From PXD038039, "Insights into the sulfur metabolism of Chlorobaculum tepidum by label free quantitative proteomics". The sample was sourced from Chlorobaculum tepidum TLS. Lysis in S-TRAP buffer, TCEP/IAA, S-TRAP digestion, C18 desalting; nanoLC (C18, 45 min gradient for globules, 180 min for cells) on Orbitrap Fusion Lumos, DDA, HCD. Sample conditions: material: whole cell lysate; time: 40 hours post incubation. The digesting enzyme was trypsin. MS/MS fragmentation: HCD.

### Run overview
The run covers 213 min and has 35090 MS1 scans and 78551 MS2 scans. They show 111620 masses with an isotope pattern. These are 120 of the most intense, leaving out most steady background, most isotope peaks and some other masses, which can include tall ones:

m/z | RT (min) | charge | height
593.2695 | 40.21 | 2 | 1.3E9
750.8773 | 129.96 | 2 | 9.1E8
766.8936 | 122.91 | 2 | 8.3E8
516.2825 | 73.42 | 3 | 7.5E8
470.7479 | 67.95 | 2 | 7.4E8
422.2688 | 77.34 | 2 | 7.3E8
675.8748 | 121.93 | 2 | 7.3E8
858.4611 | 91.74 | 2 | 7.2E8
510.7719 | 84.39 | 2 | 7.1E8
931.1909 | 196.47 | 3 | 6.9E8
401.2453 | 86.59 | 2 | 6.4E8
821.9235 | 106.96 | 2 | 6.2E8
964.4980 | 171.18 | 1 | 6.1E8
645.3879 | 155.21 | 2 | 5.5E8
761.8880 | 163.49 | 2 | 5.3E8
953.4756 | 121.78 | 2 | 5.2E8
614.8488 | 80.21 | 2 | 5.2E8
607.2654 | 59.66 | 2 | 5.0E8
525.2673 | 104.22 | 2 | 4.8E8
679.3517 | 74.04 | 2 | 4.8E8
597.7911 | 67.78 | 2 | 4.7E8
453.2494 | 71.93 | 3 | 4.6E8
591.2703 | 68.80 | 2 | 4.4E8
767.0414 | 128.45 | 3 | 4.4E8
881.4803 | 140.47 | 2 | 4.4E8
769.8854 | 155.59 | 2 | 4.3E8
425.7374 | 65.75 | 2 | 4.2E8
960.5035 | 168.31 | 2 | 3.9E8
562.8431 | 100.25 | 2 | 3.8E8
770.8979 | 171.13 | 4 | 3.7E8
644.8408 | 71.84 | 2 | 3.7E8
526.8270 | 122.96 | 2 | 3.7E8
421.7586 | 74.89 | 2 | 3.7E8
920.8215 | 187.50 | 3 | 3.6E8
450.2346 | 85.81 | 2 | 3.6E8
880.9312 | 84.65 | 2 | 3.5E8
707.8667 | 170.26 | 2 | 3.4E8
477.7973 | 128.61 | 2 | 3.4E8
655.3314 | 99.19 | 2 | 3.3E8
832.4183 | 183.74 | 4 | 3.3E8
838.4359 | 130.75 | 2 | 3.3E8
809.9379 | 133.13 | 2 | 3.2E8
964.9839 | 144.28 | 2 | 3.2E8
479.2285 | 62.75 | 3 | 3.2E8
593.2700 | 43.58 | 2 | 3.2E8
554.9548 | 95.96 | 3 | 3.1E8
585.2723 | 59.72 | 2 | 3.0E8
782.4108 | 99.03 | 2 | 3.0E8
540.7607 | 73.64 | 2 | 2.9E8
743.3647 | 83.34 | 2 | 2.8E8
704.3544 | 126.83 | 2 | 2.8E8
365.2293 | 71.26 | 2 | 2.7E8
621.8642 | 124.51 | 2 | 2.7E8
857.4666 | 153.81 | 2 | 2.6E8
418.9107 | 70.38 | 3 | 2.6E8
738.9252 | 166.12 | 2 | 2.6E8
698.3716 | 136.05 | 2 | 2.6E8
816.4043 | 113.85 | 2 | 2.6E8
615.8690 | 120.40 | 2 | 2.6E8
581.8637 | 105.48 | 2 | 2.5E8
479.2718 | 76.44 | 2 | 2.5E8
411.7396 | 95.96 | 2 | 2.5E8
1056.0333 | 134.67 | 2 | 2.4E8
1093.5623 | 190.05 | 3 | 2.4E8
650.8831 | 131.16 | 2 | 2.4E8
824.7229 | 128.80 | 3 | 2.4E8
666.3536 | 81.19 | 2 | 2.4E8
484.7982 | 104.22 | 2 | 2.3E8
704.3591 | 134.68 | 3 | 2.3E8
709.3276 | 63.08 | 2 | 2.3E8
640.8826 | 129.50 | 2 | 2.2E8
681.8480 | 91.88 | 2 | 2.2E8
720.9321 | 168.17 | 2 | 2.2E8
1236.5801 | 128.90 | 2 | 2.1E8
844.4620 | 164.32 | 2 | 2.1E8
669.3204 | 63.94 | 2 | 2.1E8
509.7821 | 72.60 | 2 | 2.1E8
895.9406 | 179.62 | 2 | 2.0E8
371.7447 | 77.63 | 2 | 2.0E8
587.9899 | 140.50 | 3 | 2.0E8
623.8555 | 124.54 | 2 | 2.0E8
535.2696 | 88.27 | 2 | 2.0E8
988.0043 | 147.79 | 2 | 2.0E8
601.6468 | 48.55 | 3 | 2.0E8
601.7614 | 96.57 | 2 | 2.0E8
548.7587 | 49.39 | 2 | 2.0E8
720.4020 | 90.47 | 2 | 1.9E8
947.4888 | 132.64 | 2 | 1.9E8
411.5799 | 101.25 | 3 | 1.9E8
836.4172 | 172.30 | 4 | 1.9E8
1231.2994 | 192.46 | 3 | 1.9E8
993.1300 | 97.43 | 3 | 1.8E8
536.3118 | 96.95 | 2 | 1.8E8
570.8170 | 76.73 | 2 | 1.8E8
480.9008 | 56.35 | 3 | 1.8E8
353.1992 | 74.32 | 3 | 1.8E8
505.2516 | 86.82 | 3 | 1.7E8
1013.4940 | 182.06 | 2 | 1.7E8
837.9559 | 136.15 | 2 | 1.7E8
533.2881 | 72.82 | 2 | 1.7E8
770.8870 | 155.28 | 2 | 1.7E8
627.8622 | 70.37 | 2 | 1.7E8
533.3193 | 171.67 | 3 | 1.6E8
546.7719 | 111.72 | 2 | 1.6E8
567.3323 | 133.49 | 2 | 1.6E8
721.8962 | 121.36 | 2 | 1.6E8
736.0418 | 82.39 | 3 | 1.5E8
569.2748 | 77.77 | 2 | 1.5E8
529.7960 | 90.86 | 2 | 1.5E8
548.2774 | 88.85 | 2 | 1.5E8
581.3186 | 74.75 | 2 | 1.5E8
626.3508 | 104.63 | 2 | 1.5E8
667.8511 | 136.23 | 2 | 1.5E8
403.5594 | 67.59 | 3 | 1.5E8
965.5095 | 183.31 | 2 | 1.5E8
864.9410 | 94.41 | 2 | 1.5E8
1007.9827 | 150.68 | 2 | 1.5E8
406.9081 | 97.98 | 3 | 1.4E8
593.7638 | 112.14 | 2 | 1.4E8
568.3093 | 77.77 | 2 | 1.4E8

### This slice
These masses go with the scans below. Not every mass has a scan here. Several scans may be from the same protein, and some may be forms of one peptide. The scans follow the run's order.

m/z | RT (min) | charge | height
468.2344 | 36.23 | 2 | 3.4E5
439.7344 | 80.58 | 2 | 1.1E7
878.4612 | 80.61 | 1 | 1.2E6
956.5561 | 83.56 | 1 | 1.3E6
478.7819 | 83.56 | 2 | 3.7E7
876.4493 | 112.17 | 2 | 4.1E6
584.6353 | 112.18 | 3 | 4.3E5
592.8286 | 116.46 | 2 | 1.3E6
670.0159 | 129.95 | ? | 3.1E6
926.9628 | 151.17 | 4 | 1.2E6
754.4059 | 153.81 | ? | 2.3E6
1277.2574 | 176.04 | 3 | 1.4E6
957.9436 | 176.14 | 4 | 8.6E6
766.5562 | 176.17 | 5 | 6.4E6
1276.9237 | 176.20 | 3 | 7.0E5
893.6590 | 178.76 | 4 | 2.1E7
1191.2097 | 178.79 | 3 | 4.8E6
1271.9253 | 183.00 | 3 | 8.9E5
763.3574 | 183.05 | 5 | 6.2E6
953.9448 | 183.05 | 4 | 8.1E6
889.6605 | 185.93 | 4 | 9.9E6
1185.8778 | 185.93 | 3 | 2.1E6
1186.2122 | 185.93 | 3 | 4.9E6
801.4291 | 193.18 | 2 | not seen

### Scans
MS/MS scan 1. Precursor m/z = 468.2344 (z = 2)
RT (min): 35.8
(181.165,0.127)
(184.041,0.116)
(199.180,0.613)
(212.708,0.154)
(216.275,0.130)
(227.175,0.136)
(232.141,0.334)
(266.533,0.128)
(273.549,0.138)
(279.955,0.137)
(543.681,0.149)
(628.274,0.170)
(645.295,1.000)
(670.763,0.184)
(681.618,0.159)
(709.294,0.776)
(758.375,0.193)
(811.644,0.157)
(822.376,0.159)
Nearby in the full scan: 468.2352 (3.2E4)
Potential peptides:
1. IINTM[Oxidation]DGR: fairly high, 90%
Peak annotations: 199.18 = a2, 227.18 = b2, 232.14 = y2, 645.30 = y6-64, 709.29 = y6, 758.38 = y7-64, 822.38 = y7

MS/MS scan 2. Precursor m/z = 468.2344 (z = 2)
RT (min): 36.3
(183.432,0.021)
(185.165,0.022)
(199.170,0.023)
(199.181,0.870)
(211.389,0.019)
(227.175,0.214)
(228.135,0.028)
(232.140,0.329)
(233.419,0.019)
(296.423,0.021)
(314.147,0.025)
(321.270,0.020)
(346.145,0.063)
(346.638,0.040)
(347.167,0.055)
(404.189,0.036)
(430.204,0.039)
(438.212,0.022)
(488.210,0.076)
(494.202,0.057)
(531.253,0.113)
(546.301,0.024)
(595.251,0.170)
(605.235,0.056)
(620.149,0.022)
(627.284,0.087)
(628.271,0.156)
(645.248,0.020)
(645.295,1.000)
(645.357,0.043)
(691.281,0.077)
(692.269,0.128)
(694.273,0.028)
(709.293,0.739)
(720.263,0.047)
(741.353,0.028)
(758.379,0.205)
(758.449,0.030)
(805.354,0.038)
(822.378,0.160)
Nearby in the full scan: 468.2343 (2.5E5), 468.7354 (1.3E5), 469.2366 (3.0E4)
The same precursor as scan 1. Recurring here: scan 1's b2, y2, y6 and y7.
Potential peptides:
1. IINTM[Oxidation]DGR: high, 99%
Peak annotations: 199.18 = a2, 227.18 = b2, 228.14 = internal-IN, 232.14 = y2, 346.15 = y6-18^2+, 346.64 = y6-17^2+, 347.17 = y3, 430.20 = y4-64, 494.20 = y4, 531.25 = y5-64, 595.25 = y5, 645.30 = y6-64, 691.28 = y6-18, 692.27 = y6-17, 709.29 = y6, 758.38 = y7-64, 805.35 = y7-17, 822.38 = y7

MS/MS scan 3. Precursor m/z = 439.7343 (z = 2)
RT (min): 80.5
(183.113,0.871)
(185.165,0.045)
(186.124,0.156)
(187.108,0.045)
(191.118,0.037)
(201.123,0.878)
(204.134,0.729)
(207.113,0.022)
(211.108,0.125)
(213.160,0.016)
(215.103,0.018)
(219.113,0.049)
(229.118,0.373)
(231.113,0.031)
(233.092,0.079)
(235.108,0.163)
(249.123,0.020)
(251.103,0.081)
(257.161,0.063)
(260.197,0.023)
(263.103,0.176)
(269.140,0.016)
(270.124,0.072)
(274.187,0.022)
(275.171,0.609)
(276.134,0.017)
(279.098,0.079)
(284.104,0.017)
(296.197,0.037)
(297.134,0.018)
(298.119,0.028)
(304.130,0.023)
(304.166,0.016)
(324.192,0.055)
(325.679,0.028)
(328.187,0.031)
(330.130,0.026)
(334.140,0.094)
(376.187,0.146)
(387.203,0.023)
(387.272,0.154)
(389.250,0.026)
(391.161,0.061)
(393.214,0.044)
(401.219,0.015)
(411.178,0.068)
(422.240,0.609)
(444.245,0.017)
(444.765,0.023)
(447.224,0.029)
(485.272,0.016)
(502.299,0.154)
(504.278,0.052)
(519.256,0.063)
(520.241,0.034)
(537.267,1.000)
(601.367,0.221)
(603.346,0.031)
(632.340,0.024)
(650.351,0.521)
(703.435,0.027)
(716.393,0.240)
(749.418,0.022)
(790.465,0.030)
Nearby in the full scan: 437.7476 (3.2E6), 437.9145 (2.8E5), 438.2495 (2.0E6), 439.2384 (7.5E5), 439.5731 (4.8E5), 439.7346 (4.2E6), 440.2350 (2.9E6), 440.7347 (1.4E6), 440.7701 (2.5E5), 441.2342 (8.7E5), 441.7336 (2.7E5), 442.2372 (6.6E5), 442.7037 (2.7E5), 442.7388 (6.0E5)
Potential peptides:
1. EVIDFAGK: high, 99%
Peak annotations: 185.17 = internal-VI-28, 186.12 = y2-18, 187.11 = y2-17, 191.12 = internal-FA-28, 201.12 = a2, 204.13 = y2, 211.11 = b2-18, 213.16 = internal-VI, 219.11 = internal-FA, 229.12 = b2, 235.11 = internal-DF-28, 257.16 = y3-18, 263.10 = internal-DF, 269.14 = y5^2+, 275.17 = y3, 276.13 = internal-FAG, 324.19 = b3-18, 325.68 = y6^2+, 328.19 = internal-VID, 334.14 = internal-DFA, 376.19 = internal-IDF, 391.16 = internal-DFAG, 422.24 = y4, 447.22 = internal-IDFA, 519.26 = y5-18, 520.24 = y5-17, 537.27 = y5, 632.34 = y6-18, 650.35 = y6, 749.42 = y7
Apparently also in the isolation window: YDVDIVR [z=2] - 274.19 = y2, 279.10 = b2, 387.27 = y3, 502.30 = y4, 601.37 = y5, 716.39 = y6

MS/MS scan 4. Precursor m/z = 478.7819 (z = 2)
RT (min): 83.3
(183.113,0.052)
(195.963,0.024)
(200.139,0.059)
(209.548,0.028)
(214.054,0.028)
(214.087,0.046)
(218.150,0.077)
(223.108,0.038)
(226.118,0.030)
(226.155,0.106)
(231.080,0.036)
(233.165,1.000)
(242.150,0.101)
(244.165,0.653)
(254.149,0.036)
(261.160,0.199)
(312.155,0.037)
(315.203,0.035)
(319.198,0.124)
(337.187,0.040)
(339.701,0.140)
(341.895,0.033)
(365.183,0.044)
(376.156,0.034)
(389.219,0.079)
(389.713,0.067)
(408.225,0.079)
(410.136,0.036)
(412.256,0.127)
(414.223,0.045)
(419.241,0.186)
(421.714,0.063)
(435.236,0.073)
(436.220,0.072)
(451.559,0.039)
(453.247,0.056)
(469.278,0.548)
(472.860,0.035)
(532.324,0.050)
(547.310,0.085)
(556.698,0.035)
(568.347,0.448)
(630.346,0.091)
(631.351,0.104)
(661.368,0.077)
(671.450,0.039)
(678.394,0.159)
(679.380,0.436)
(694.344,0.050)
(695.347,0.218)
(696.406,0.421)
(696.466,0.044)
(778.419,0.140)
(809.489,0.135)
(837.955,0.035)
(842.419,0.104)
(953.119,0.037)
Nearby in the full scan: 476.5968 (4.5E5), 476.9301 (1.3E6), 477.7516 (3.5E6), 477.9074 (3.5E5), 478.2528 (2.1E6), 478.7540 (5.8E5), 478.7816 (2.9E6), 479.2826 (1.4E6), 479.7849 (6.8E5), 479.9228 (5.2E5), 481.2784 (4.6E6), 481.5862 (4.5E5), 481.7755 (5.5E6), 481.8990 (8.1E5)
Potential peptides:
1. FLQVGPAPK: high, 99%
Peak annotations: 226.12 = internal-GPA, 226.16 = y2-18, 233.17 = a2, 242.15 = internal-LQ, 244.17 = y2, 254.15 = internal-VGP, 261.16 = b2, 315.20 = y3, 389.22 = b3, 412.26 = y4, 469.28 = y5, 568.35 = y6, 679.38 = y7-17, 696.41 = y7, 809.49 = y8

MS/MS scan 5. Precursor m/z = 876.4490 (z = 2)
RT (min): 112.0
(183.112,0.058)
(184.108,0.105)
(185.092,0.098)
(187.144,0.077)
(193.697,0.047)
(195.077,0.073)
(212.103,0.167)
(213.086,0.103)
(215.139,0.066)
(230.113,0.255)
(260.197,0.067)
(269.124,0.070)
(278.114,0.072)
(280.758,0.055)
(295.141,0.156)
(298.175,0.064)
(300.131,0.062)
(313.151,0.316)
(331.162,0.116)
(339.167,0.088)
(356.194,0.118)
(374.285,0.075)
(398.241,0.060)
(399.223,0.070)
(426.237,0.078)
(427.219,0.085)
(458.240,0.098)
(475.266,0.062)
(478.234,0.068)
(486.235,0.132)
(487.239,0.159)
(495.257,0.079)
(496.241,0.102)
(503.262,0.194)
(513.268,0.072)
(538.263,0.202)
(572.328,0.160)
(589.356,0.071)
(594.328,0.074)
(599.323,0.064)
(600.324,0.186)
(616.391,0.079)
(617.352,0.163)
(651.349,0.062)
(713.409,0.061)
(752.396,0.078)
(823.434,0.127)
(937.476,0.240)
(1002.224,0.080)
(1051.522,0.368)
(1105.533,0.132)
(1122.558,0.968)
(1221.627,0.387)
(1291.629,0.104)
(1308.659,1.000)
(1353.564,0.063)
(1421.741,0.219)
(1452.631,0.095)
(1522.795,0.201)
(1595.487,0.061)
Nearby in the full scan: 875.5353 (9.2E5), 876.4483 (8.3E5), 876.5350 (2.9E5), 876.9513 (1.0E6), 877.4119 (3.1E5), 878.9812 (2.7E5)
Potential peptides:
1. QTTISVANNATIFTDR: high, 99%
Peak annotations: 187.14 = internal-TI-28, 212.10 = b2-18, 213.09 = b2-17, 215.14 = internal-TI, 230.11 = b2, 300.13 = internal-ANN, 313.15 = b3-18, 331.16 = b3, 426.24 = b4-18, 427.22 = b4-17, 513.27 = b5-18, 538.26 = y4, 651.35 = y5, 752.40 = y6, 823.43 = y7, 937.48 = y8, 1051.52 = y9, 1105.53 = y10-17, 1122.56 = y10, 1221.63 = y11, 1291.63 = y12-17, 1308.66 = y12, 1421.74 = y13, 1522.80 = y14

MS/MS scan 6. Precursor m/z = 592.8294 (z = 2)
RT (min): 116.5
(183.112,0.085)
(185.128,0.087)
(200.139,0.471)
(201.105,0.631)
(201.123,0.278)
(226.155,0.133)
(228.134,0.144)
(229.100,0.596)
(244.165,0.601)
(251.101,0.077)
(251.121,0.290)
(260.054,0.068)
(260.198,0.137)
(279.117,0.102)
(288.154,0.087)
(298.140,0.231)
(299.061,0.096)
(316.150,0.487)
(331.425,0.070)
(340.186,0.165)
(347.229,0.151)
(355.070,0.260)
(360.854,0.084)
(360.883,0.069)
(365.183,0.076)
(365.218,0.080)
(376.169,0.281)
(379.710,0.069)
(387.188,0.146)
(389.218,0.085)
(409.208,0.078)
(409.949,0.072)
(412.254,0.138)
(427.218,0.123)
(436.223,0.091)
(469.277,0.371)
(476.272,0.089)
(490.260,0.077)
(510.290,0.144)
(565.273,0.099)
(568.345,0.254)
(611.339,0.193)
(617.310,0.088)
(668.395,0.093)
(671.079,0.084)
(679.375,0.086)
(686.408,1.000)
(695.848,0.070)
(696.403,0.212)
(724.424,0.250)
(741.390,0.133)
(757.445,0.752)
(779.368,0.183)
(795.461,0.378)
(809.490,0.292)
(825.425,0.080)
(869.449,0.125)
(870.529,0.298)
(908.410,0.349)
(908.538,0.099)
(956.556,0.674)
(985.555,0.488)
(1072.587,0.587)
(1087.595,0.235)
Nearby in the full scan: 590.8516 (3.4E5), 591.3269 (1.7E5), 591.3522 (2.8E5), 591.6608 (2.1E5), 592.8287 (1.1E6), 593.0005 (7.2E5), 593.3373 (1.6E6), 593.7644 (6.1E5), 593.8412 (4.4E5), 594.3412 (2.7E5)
Compared with scan 4, the neutral mass is about 228.09 Da heavier. Recurring here: that scan's y2, y4, y5, y6, y7 and y8. Moved by the same mass: scan 4's b3 to 617.31 (b5 here).
Potential peptides:
1. PMFLQVGPAPK: high, 99%
Peak annotations: 201.11 = a2, 226.16 = y2-18, 229.10 = b2, 244.17 = y2, 376.17 = b3, 389.22 = internal-FLQ, 412.25 = y4, 469.28 = y5, 568.35 = y6, 617.31 = b5, 679.38 = y7-17, 696.40 = y7, 809.49 = y8, 956.56 = y9, 1087.60 = y10

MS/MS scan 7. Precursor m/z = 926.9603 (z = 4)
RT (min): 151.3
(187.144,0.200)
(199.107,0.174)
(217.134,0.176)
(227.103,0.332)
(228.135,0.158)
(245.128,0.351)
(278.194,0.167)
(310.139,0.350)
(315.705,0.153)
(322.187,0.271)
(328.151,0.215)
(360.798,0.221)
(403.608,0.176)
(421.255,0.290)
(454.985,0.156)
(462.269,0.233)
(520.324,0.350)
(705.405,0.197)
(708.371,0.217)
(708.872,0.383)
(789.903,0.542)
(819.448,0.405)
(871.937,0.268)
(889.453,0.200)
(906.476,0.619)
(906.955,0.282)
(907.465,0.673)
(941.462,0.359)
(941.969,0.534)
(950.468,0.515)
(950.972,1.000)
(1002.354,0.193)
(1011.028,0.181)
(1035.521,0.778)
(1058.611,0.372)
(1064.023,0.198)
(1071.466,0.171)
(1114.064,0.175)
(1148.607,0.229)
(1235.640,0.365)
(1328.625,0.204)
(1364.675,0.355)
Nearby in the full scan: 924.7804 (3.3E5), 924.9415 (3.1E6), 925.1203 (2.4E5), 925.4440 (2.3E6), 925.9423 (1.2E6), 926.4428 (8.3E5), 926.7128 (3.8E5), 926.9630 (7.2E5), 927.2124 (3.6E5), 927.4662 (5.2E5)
Potential peptides: unassigned

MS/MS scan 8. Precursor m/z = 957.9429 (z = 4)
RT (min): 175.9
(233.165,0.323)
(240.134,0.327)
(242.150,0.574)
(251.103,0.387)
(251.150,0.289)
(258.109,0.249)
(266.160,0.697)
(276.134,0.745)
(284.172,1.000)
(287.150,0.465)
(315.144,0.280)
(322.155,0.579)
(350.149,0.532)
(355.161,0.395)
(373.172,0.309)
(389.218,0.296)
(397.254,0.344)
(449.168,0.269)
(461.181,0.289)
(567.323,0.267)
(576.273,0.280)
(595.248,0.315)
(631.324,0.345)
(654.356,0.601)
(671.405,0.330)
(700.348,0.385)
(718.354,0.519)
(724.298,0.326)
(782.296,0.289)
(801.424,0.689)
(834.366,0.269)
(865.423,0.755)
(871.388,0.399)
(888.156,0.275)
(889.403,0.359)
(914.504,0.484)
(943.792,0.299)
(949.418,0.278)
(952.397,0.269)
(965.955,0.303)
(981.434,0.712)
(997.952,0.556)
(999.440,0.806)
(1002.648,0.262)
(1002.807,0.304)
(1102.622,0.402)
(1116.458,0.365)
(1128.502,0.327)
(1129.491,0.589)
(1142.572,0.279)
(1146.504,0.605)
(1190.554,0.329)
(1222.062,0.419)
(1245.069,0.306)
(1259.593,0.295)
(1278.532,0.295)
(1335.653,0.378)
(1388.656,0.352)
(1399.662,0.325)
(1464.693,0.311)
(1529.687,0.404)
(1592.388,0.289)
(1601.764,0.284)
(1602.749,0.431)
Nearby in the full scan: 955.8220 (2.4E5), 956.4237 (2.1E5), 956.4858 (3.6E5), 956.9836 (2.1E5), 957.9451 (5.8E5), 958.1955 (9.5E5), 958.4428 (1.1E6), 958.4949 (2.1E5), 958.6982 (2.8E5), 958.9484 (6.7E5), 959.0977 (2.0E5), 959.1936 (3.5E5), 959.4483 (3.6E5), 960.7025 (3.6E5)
Potential peptides:
1. EKDYSTFQFLQWYVAEQHEEEYLFSSM[Oxidation]LHK: fairly high, 90%
Peak annotations: 240.13 = b2-18, 266.16 = y2-18, 284.17 = y2, 355.16 = b3-18, 373.17 = b3, 389.22 = internal-QFL, 397.25 = y3, 567.32 = y5-64, 631.32 = y5, 654.36 = y6-64, 700.35 = y6-18, 718.35 = y6, 801.42 = y7-64, 865.42 = y7, 871.39 = b7, 914.50 = y8-64, 981.43 = b8-18, 999.44 = b8, 1129.49 = b9-17, 1146.50 = b9, 1259.59 = b10, 1335.65 = y11-64, 1399.66 = y11, 1464.69 = y12-64, 1601.76 = y13-64

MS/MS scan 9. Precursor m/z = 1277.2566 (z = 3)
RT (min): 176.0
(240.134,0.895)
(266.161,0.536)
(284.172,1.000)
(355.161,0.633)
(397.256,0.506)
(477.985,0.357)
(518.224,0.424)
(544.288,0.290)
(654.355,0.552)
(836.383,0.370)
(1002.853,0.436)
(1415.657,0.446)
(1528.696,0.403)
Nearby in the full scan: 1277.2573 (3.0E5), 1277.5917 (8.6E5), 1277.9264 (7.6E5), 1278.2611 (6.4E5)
Potential peptides:
1. EKDYSTFQFLQWYVAEQHEEEYLFSSM[Oxidation]LHK isolated at M+1: low, 55%
Peak annotations: 240.13 = b2-18, 266.16 = y2-18, 284.17 = y2, 355.16 = b3-18, 397.26 = y3, 518.22 = b4-18, 544.29 = y4, 654.36 = y6-64, 1415.66 = y22^2+, 1528.70 = y12

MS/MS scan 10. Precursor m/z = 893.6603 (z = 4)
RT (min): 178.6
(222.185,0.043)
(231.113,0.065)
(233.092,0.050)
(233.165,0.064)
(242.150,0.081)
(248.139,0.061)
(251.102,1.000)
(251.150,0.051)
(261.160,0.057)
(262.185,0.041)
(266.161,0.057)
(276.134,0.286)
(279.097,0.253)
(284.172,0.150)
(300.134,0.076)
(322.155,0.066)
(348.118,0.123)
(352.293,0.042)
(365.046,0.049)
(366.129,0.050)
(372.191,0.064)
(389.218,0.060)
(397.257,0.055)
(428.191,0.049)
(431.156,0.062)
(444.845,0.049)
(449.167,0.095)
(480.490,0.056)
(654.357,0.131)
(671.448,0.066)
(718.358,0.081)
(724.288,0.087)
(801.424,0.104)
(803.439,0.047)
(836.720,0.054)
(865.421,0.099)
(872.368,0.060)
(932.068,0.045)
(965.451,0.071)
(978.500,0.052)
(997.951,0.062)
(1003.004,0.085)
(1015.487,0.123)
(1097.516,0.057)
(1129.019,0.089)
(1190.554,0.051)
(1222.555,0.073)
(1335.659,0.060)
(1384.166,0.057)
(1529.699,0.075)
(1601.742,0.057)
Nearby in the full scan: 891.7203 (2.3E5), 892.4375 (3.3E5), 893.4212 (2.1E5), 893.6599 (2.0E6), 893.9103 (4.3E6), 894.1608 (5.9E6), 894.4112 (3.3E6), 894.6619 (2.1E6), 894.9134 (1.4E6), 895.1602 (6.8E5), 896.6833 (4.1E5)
Relative to scan 8, this peptide measures about 257.13 Da lighter. Shared peaks include that scan's y2, y3, y6 and y7.
Potential peptides:
1. DYSTFQFLQWYVAEQHEEEYLFSSM[Oxidation]LHK: fairly high, 90%
Peak annotations: 233.17 = internal-FL-28, 242.15 = internal-LQ, 248.14 = internal-FQ-28, 251.10 = a2, 251.15 = internal-LH, 261.16 = internal-FL, 266.16 = y2-18, 276.13 = internal-FQ, 279.10 = b2, 284.17 = y2, 348.12 = b3-18, 366.13 = b3, 389.22 = internal-QFL, 397.26 = y3, 449.17 = b4-18, 654.36 = y6-64, 718.36 = y6, 724.29 = b6-18, 801.42 = y7-64, 865.42 = y7, 978.50 = y8, 1335.66 = y11-64

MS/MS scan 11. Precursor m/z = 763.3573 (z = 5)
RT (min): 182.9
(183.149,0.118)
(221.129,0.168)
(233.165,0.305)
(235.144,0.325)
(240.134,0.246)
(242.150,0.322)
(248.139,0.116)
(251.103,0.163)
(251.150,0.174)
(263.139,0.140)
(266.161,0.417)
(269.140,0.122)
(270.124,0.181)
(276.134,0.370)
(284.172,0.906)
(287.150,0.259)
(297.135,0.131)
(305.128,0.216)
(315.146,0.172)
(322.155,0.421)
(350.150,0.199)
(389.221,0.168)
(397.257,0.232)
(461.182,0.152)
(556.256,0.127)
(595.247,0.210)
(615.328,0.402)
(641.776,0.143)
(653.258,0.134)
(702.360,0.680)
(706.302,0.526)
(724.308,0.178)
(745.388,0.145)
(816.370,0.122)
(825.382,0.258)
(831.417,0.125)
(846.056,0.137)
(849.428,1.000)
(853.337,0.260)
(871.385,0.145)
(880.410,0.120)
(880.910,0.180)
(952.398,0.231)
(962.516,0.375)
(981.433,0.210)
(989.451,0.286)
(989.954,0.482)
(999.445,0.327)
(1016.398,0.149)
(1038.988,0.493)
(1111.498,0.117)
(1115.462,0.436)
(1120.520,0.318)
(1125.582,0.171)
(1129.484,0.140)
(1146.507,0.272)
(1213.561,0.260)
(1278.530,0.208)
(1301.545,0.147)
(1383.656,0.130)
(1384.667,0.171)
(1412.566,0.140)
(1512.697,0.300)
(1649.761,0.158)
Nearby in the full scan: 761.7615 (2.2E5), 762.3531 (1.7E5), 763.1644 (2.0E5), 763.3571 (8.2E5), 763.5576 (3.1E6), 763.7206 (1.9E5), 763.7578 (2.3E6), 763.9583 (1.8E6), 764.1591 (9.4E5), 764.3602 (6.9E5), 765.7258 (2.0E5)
Compared with scan 8, this peptide measures about 15.99 Da lighter. Shared peaks include scan 8's b7, b8, b9, y2 and y3. Moved by the same mass: that scan's y5 to 615.33, y6 to 702.36, y7 to 849.43, y11 to 1383.66.
Potential peptides:
1. EKDYSTFQFLQWYVAEQHEEEYLFSSMLHK: high, 99%
Peak annotations: 235.14 = internal-YV-28, 240.13 = b2-18, 242.15 = internal-LQ, 248.14 = internal-FQ-28, 251.10 = internal-YS, 251.15 = internal-LH, 263.14 = internal-YV, 266.16 = y2-18, 276.13 = internal-FQ, 284.17 = y2, 287.15 = internal-QW-28, 315.15 = internal-QW, 322.16 = internal-WY-28, 350.15 = internal-WY, 389.22 = internal-QFL, 397.26 = y3, 615.33 = y5, 702.36 = y6, 706.30 = b6-18, 724.31 = b6, 816.37 = y13-18^2+, 825.38 = y13^2+, 831.42 = y7-18, 849.43 = y7, 871.39 = b7, 880.41 = y14-18^2+, 880.91 = y14-17^2+, 962.52 = y8, 981.43 = b8-18, 989.45 = y16^2+, 989.95 = y16^2+ M+1, 999.45 = b8, 1038.99 = y17^2+, 1111.50 = y18-18^2+, 1120.52 = y18^2+, 1125.58 = y9, 1129.48 = b9-17, 1146.51 = b9, 1213.56 = y19^2+, 1383.66 = y11, 1384.67 = y11 M+1, 1512.70 = y12, 1649.76 = y13

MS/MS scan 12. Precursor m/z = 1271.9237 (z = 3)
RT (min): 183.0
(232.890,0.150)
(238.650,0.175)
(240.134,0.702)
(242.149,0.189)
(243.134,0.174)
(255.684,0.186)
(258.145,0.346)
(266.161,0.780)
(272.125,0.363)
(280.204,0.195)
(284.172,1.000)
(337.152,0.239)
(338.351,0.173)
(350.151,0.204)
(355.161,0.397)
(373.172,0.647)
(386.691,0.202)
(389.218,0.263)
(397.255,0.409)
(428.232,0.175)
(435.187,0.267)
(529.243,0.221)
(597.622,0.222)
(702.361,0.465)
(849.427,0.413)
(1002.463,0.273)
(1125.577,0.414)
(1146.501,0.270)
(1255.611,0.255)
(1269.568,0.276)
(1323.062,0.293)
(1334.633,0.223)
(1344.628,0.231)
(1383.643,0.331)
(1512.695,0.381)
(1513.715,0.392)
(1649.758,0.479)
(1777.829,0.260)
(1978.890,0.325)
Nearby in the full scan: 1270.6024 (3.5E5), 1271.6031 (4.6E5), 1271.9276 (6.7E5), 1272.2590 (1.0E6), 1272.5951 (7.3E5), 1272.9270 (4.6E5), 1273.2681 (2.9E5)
Potential peptides:
1. EKDYSTFQFLQWYVAEQHEEEYLFSSMLHK isolated at M+1: medium, 80%
Peak annotations: 240.13 = b2-18, 242.15 = internal-LQ, 258.15 = b2, 266.16 = y2-18, 284.17 = y2, 350.15 = internal-WY, 355.16 = b3-18, 373.17 = b3, 389.22 = internal-QFL, 397.26 = y3, 428.23 = internal-LQW, 702.36 = y6, 849.43 = y7, 1125.58 = y9, 1146.50 = b9, 1383.64 = y11, 1512.70 = y12, 1649.76 = y13, 1777.83 = y14

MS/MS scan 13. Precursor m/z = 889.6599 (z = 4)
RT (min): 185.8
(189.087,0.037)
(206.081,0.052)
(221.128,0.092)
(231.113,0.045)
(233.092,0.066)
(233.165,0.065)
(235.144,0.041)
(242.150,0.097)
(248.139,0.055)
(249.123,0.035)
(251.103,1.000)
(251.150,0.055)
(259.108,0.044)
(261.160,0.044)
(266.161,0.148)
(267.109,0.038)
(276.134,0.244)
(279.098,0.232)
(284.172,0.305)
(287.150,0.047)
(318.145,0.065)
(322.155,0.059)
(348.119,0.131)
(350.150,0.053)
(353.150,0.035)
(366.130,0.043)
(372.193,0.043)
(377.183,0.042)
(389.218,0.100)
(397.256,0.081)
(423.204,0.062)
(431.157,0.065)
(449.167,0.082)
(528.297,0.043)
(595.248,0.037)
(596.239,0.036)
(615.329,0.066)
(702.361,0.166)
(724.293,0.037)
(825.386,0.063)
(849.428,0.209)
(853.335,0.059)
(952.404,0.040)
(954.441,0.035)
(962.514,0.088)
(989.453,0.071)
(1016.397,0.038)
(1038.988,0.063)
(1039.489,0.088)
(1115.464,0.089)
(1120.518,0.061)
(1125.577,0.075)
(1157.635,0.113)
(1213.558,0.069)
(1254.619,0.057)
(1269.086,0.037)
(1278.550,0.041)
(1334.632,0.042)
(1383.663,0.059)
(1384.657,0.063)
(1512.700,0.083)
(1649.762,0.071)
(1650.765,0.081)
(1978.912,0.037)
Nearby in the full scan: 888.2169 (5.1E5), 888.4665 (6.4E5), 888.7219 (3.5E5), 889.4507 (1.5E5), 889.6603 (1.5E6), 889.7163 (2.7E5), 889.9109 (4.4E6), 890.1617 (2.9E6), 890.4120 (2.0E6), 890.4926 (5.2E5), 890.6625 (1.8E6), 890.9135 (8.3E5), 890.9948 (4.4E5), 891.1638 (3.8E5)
Against scan 10, this peptide measures about 16.00 Da lighter. The peaks in common include scan 10's b2, b3, y2 and y3. Moved by the same mass: that scan's y6 to 702.36, y7 to 849.43, y8 to 962.51.
Potential peptides:
1. DYSTFQFLQWYVAEQHEEEYLFSSMLHK: high, 99%
Peak annotations: 189.09 = internal-ST, 221.13 = internal-TF-28, 231.11 = internal-TF-18, 233.17 = internal-FL-28, 242.15 = internal-LQ, 248.14 = internal-FQ-28, 249.12 = internal-TF, 251.10 = a2, 251.15 = internal-LH, 261.16 = internal-FL, 266.16 = y2-18, 267.11 = internal-HE, 276.13 = internal-FQ, 279.10 = b2, 284.17 = y2, 322.16 = internal-WY-28, 348.12 = b3-18, 350.15 = internal-WY, 366.13 = b3, 377.18 = internal-TFQ, 389.22 = internal-QFL, 397.26 = y3, 423.20 = internal-FQF, 449.17 = b4-18, 528.30 = y4, 596.24 = b5-18, 615.33 = y5, 702.36 = y6, 724.29 = b6-18, 825.39 = y13^2+, 849.43 = y7, 962.51 = y8, 989.45 = y16^2+, 1038.99 = y17^2+, 1039.49 = y17^2+ M+1, 1120.52 = y18^2+, 1125.58 = y9, 1213.56 = y19^2+, 1254.62 = y10, 1269.09 = y20-17^2+, 1383.66 = y11, 1384.66 = y11 M+1, 1512.70 = y12, 1649.76 = b13, 1650.77 = b13 M+1

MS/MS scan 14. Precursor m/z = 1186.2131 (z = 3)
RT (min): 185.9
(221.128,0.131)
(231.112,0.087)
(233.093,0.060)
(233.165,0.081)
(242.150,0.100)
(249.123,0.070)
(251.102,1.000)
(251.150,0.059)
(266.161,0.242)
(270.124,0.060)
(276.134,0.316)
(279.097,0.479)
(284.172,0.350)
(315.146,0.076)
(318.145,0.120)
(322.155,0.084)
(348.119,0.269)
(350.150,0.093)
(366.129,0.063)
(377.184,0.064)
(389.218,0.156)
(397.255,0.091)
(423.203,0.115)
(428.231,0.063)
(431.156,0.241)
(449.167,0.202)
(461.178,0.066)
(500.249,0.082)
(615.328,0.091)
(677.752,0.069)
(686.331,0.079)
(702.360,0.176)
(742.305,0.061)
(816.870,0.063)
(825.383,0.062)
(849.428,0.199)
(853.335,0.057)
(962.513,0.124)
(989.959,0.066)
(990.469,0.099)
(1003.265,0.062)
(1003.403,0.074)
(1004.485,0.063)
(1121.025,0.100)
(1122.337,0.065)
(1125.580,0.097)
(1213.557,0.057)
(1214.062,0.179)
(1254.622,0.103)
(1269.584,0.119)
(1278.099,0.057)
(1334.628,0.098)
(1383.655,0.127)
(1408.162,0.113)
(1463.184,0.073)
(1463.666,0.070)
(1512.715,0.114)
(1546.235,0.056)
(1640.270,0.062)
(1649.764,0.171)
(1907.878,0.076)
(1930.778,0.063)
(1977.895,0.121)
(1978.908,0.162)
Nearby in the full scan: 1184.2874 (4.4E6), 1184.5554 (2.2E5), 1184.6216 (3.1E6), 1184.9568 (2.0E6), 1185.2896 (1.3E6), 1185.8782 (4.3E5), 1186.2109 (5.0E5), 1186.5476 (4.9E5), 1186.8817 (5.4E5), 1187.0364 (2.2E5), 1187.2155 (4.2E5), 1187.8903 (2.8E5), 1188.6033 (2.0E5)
Relative to scan 13, this peptide measures about 1.01 Da heavier. Shared peaks include that scan's y6, y7, y8, y9, y10, y11, y12 and y13^2+. Moved by the same mass, divided by the ion's charge: scan 13's y16^2+ to 989.96, y18^2+ to 1121.03, y19^2+ to 1214.06.
Potential peptides:
1. DYSTFQFLQWYVAEQ[Deamidated]HEEEYLFSSMLHK: low, 55%
2. DYSTFQFLQ[Deamidated]WYVAEQHEEEYLFSSMLHK: very low, 15%
3. DYSTFQFLQWYVAEQHEEEYLFSSMLHK isolated at M+1: very low, 15%
Peak annotations for the first candidate: 221.13 = internal-TF-28, 231.11 = internal-TF-18, 242.15 = internal-LQ, 249.12 = internal-TF, 251.10 = a2, 251.15 = internal-LH, 266.16 = y2-18, 276.13 = internal-FQ, 279.10 = b2, 284.17 = y2, 315.15 = internal-QW, 322.16 = internal-WY-28, 348.12 = b3-18, 350.15 = internal-WY, 366.13 = b3, 377.18 = internal-TFQ, 389.22 = internal-QFL, 397.26 = y3, 423.20 = internal-FQF, 428.23 = internal-LQW, 449.17 = b4-18, 615.33 = y5, 702.36 = y6, 742.31 = b6, 816.87 = y13-17^2+, 825.38 = y13^2+, 849.43 = y7, 962.51 = y8, 989.96 = y16^2+, 990.47 = y16^2+ M+1, 1121.03 = y18^2+, 1125.58 = y9, 1214.06 = y19^2+, 1254.62 = y10, 1269.58 = y20-17^2+, 1278.10 = y20^2+, 1334.63 = y21^2+, 1383.66 = y11, 1408.16 = y22^2+, 1463.18 = y23-18^2+, 1463.67 = y23-17^2+, 1512.72 = y12, 1649.76 = b13, 1907.88 = b15, 1978.91 = y16

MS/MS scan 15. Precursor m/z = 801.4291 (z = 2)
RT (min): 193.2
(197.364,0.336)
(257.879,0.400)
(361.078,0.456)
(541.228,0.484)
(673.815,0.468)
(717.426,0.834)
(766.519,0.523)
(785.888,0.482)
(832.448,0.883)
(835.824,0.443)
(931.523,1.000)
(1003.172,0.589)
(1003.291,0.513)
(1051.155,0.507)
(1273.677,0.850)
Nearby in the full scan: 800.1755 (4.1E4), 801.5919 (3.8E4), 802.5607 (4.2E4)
Potential peptides:
1. QSINDLVDTALREK: fairly high, 90%
Peak annotations: 541.23 = b5-17, 717.43 = y6, 832.45 = y7, 931.52 = y8, 1273.68 = y11

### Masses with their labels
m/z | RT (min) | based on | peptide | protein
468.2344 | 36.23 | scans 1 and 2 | IINTM[Oxidation]DGR | ftn
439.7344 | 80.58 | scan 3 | EVIDFAGK | purQ
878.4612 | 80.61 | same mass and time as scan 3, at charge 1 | EVIDFAGK | purQ
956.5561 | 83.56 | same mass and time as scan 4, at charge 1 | FLQVGPAPK | ftn
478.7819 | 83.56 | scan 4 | FLQVGPAPK | ftn
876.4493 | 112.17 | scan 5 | QTTISVANNATIFTDR | purQ
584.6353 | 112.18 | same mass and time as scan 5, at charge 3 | QTTISVANNATIFTDR | purQ
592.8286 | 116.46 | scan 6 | PMFLQVGPAPK | ftn
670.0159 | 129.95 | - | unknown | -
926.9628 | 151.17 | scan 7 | unknown | -
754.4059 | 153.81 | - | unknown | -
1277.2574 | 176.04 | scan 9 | EKDYSTFQFLQWYVAEQHEEEYLFSSM[Oxidation]LHK isolated at M+1 (uncertain) | ftn, if the peptide is right
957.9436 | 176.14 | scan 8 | EKDYSTFQFLQWYVAEQHEEEYLFSSM[Oxidation]LHK | ftn
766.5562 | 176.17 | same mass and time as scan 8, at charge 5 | EKDYSTFQFLQWYVAEQHEEEYLFSSM[Oxidation]LHK | ftn
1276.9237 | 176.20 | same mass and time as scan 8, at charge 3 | EKDYSTFQFLQWYVAEQHEEEYLFSSM[Oxidation]LHK | ftn
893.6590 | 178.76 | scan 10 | DYSTFQFLQWYVAEQHEEEYLFSSM[Oxidation]LHK | ftn
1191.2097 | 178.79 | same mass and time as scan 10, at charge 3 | DYSTFQFLQWYVAEQHEEEYLFSSM[Oxidation]LHK | ftn
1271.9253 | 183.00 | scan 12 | EKDYSTFQFLQWYVAEQHEEEYLFSSMLHK isolated at M+1 (uncertain) | ftn, if the peptide is right
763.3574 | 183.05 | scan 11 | EKDYSTFQFLQWYVAEQHEEEYLFSSMLHK | ftn
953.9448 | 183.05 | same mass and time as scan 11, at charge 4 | EKDYSTFQFLQWYVAEQHEEEYLFSSMLHK | ftn
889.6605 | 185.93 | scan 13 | DYSTFQFLQWYVAEQHEEEYLFSSMLHK | ftn
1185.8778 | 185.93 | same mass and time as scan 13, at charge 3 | DYSTFQFLQWYVAEQHEEEYLFSSMLHK | ftn
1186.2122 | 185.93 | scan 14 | DYSTFQFLQWYVAEQ[Deamidated]HEEEYLFSSMLHK (modification uncertain) | ftn
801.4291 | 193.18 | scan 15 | QSINDLVDTALREK | ftn

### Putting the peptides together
- Scans 1, 2, 4, 6, 8, 10, 11, 13, 14 and 15: 6 peptides of Ferritin (ftn, Q8KBP5). These scans cover residues 99-140, 143-150 and 173-183 of its 203 residues. Scans 9 and 12 may belong here too.
- Scans 3 and 5: 2 peptides of Phosphoribosylformylglycinamidine synthase subunit PurQ (purQ, Q8KCS5). These scans cover residues 74-81 and 117-132 of its 234 residues.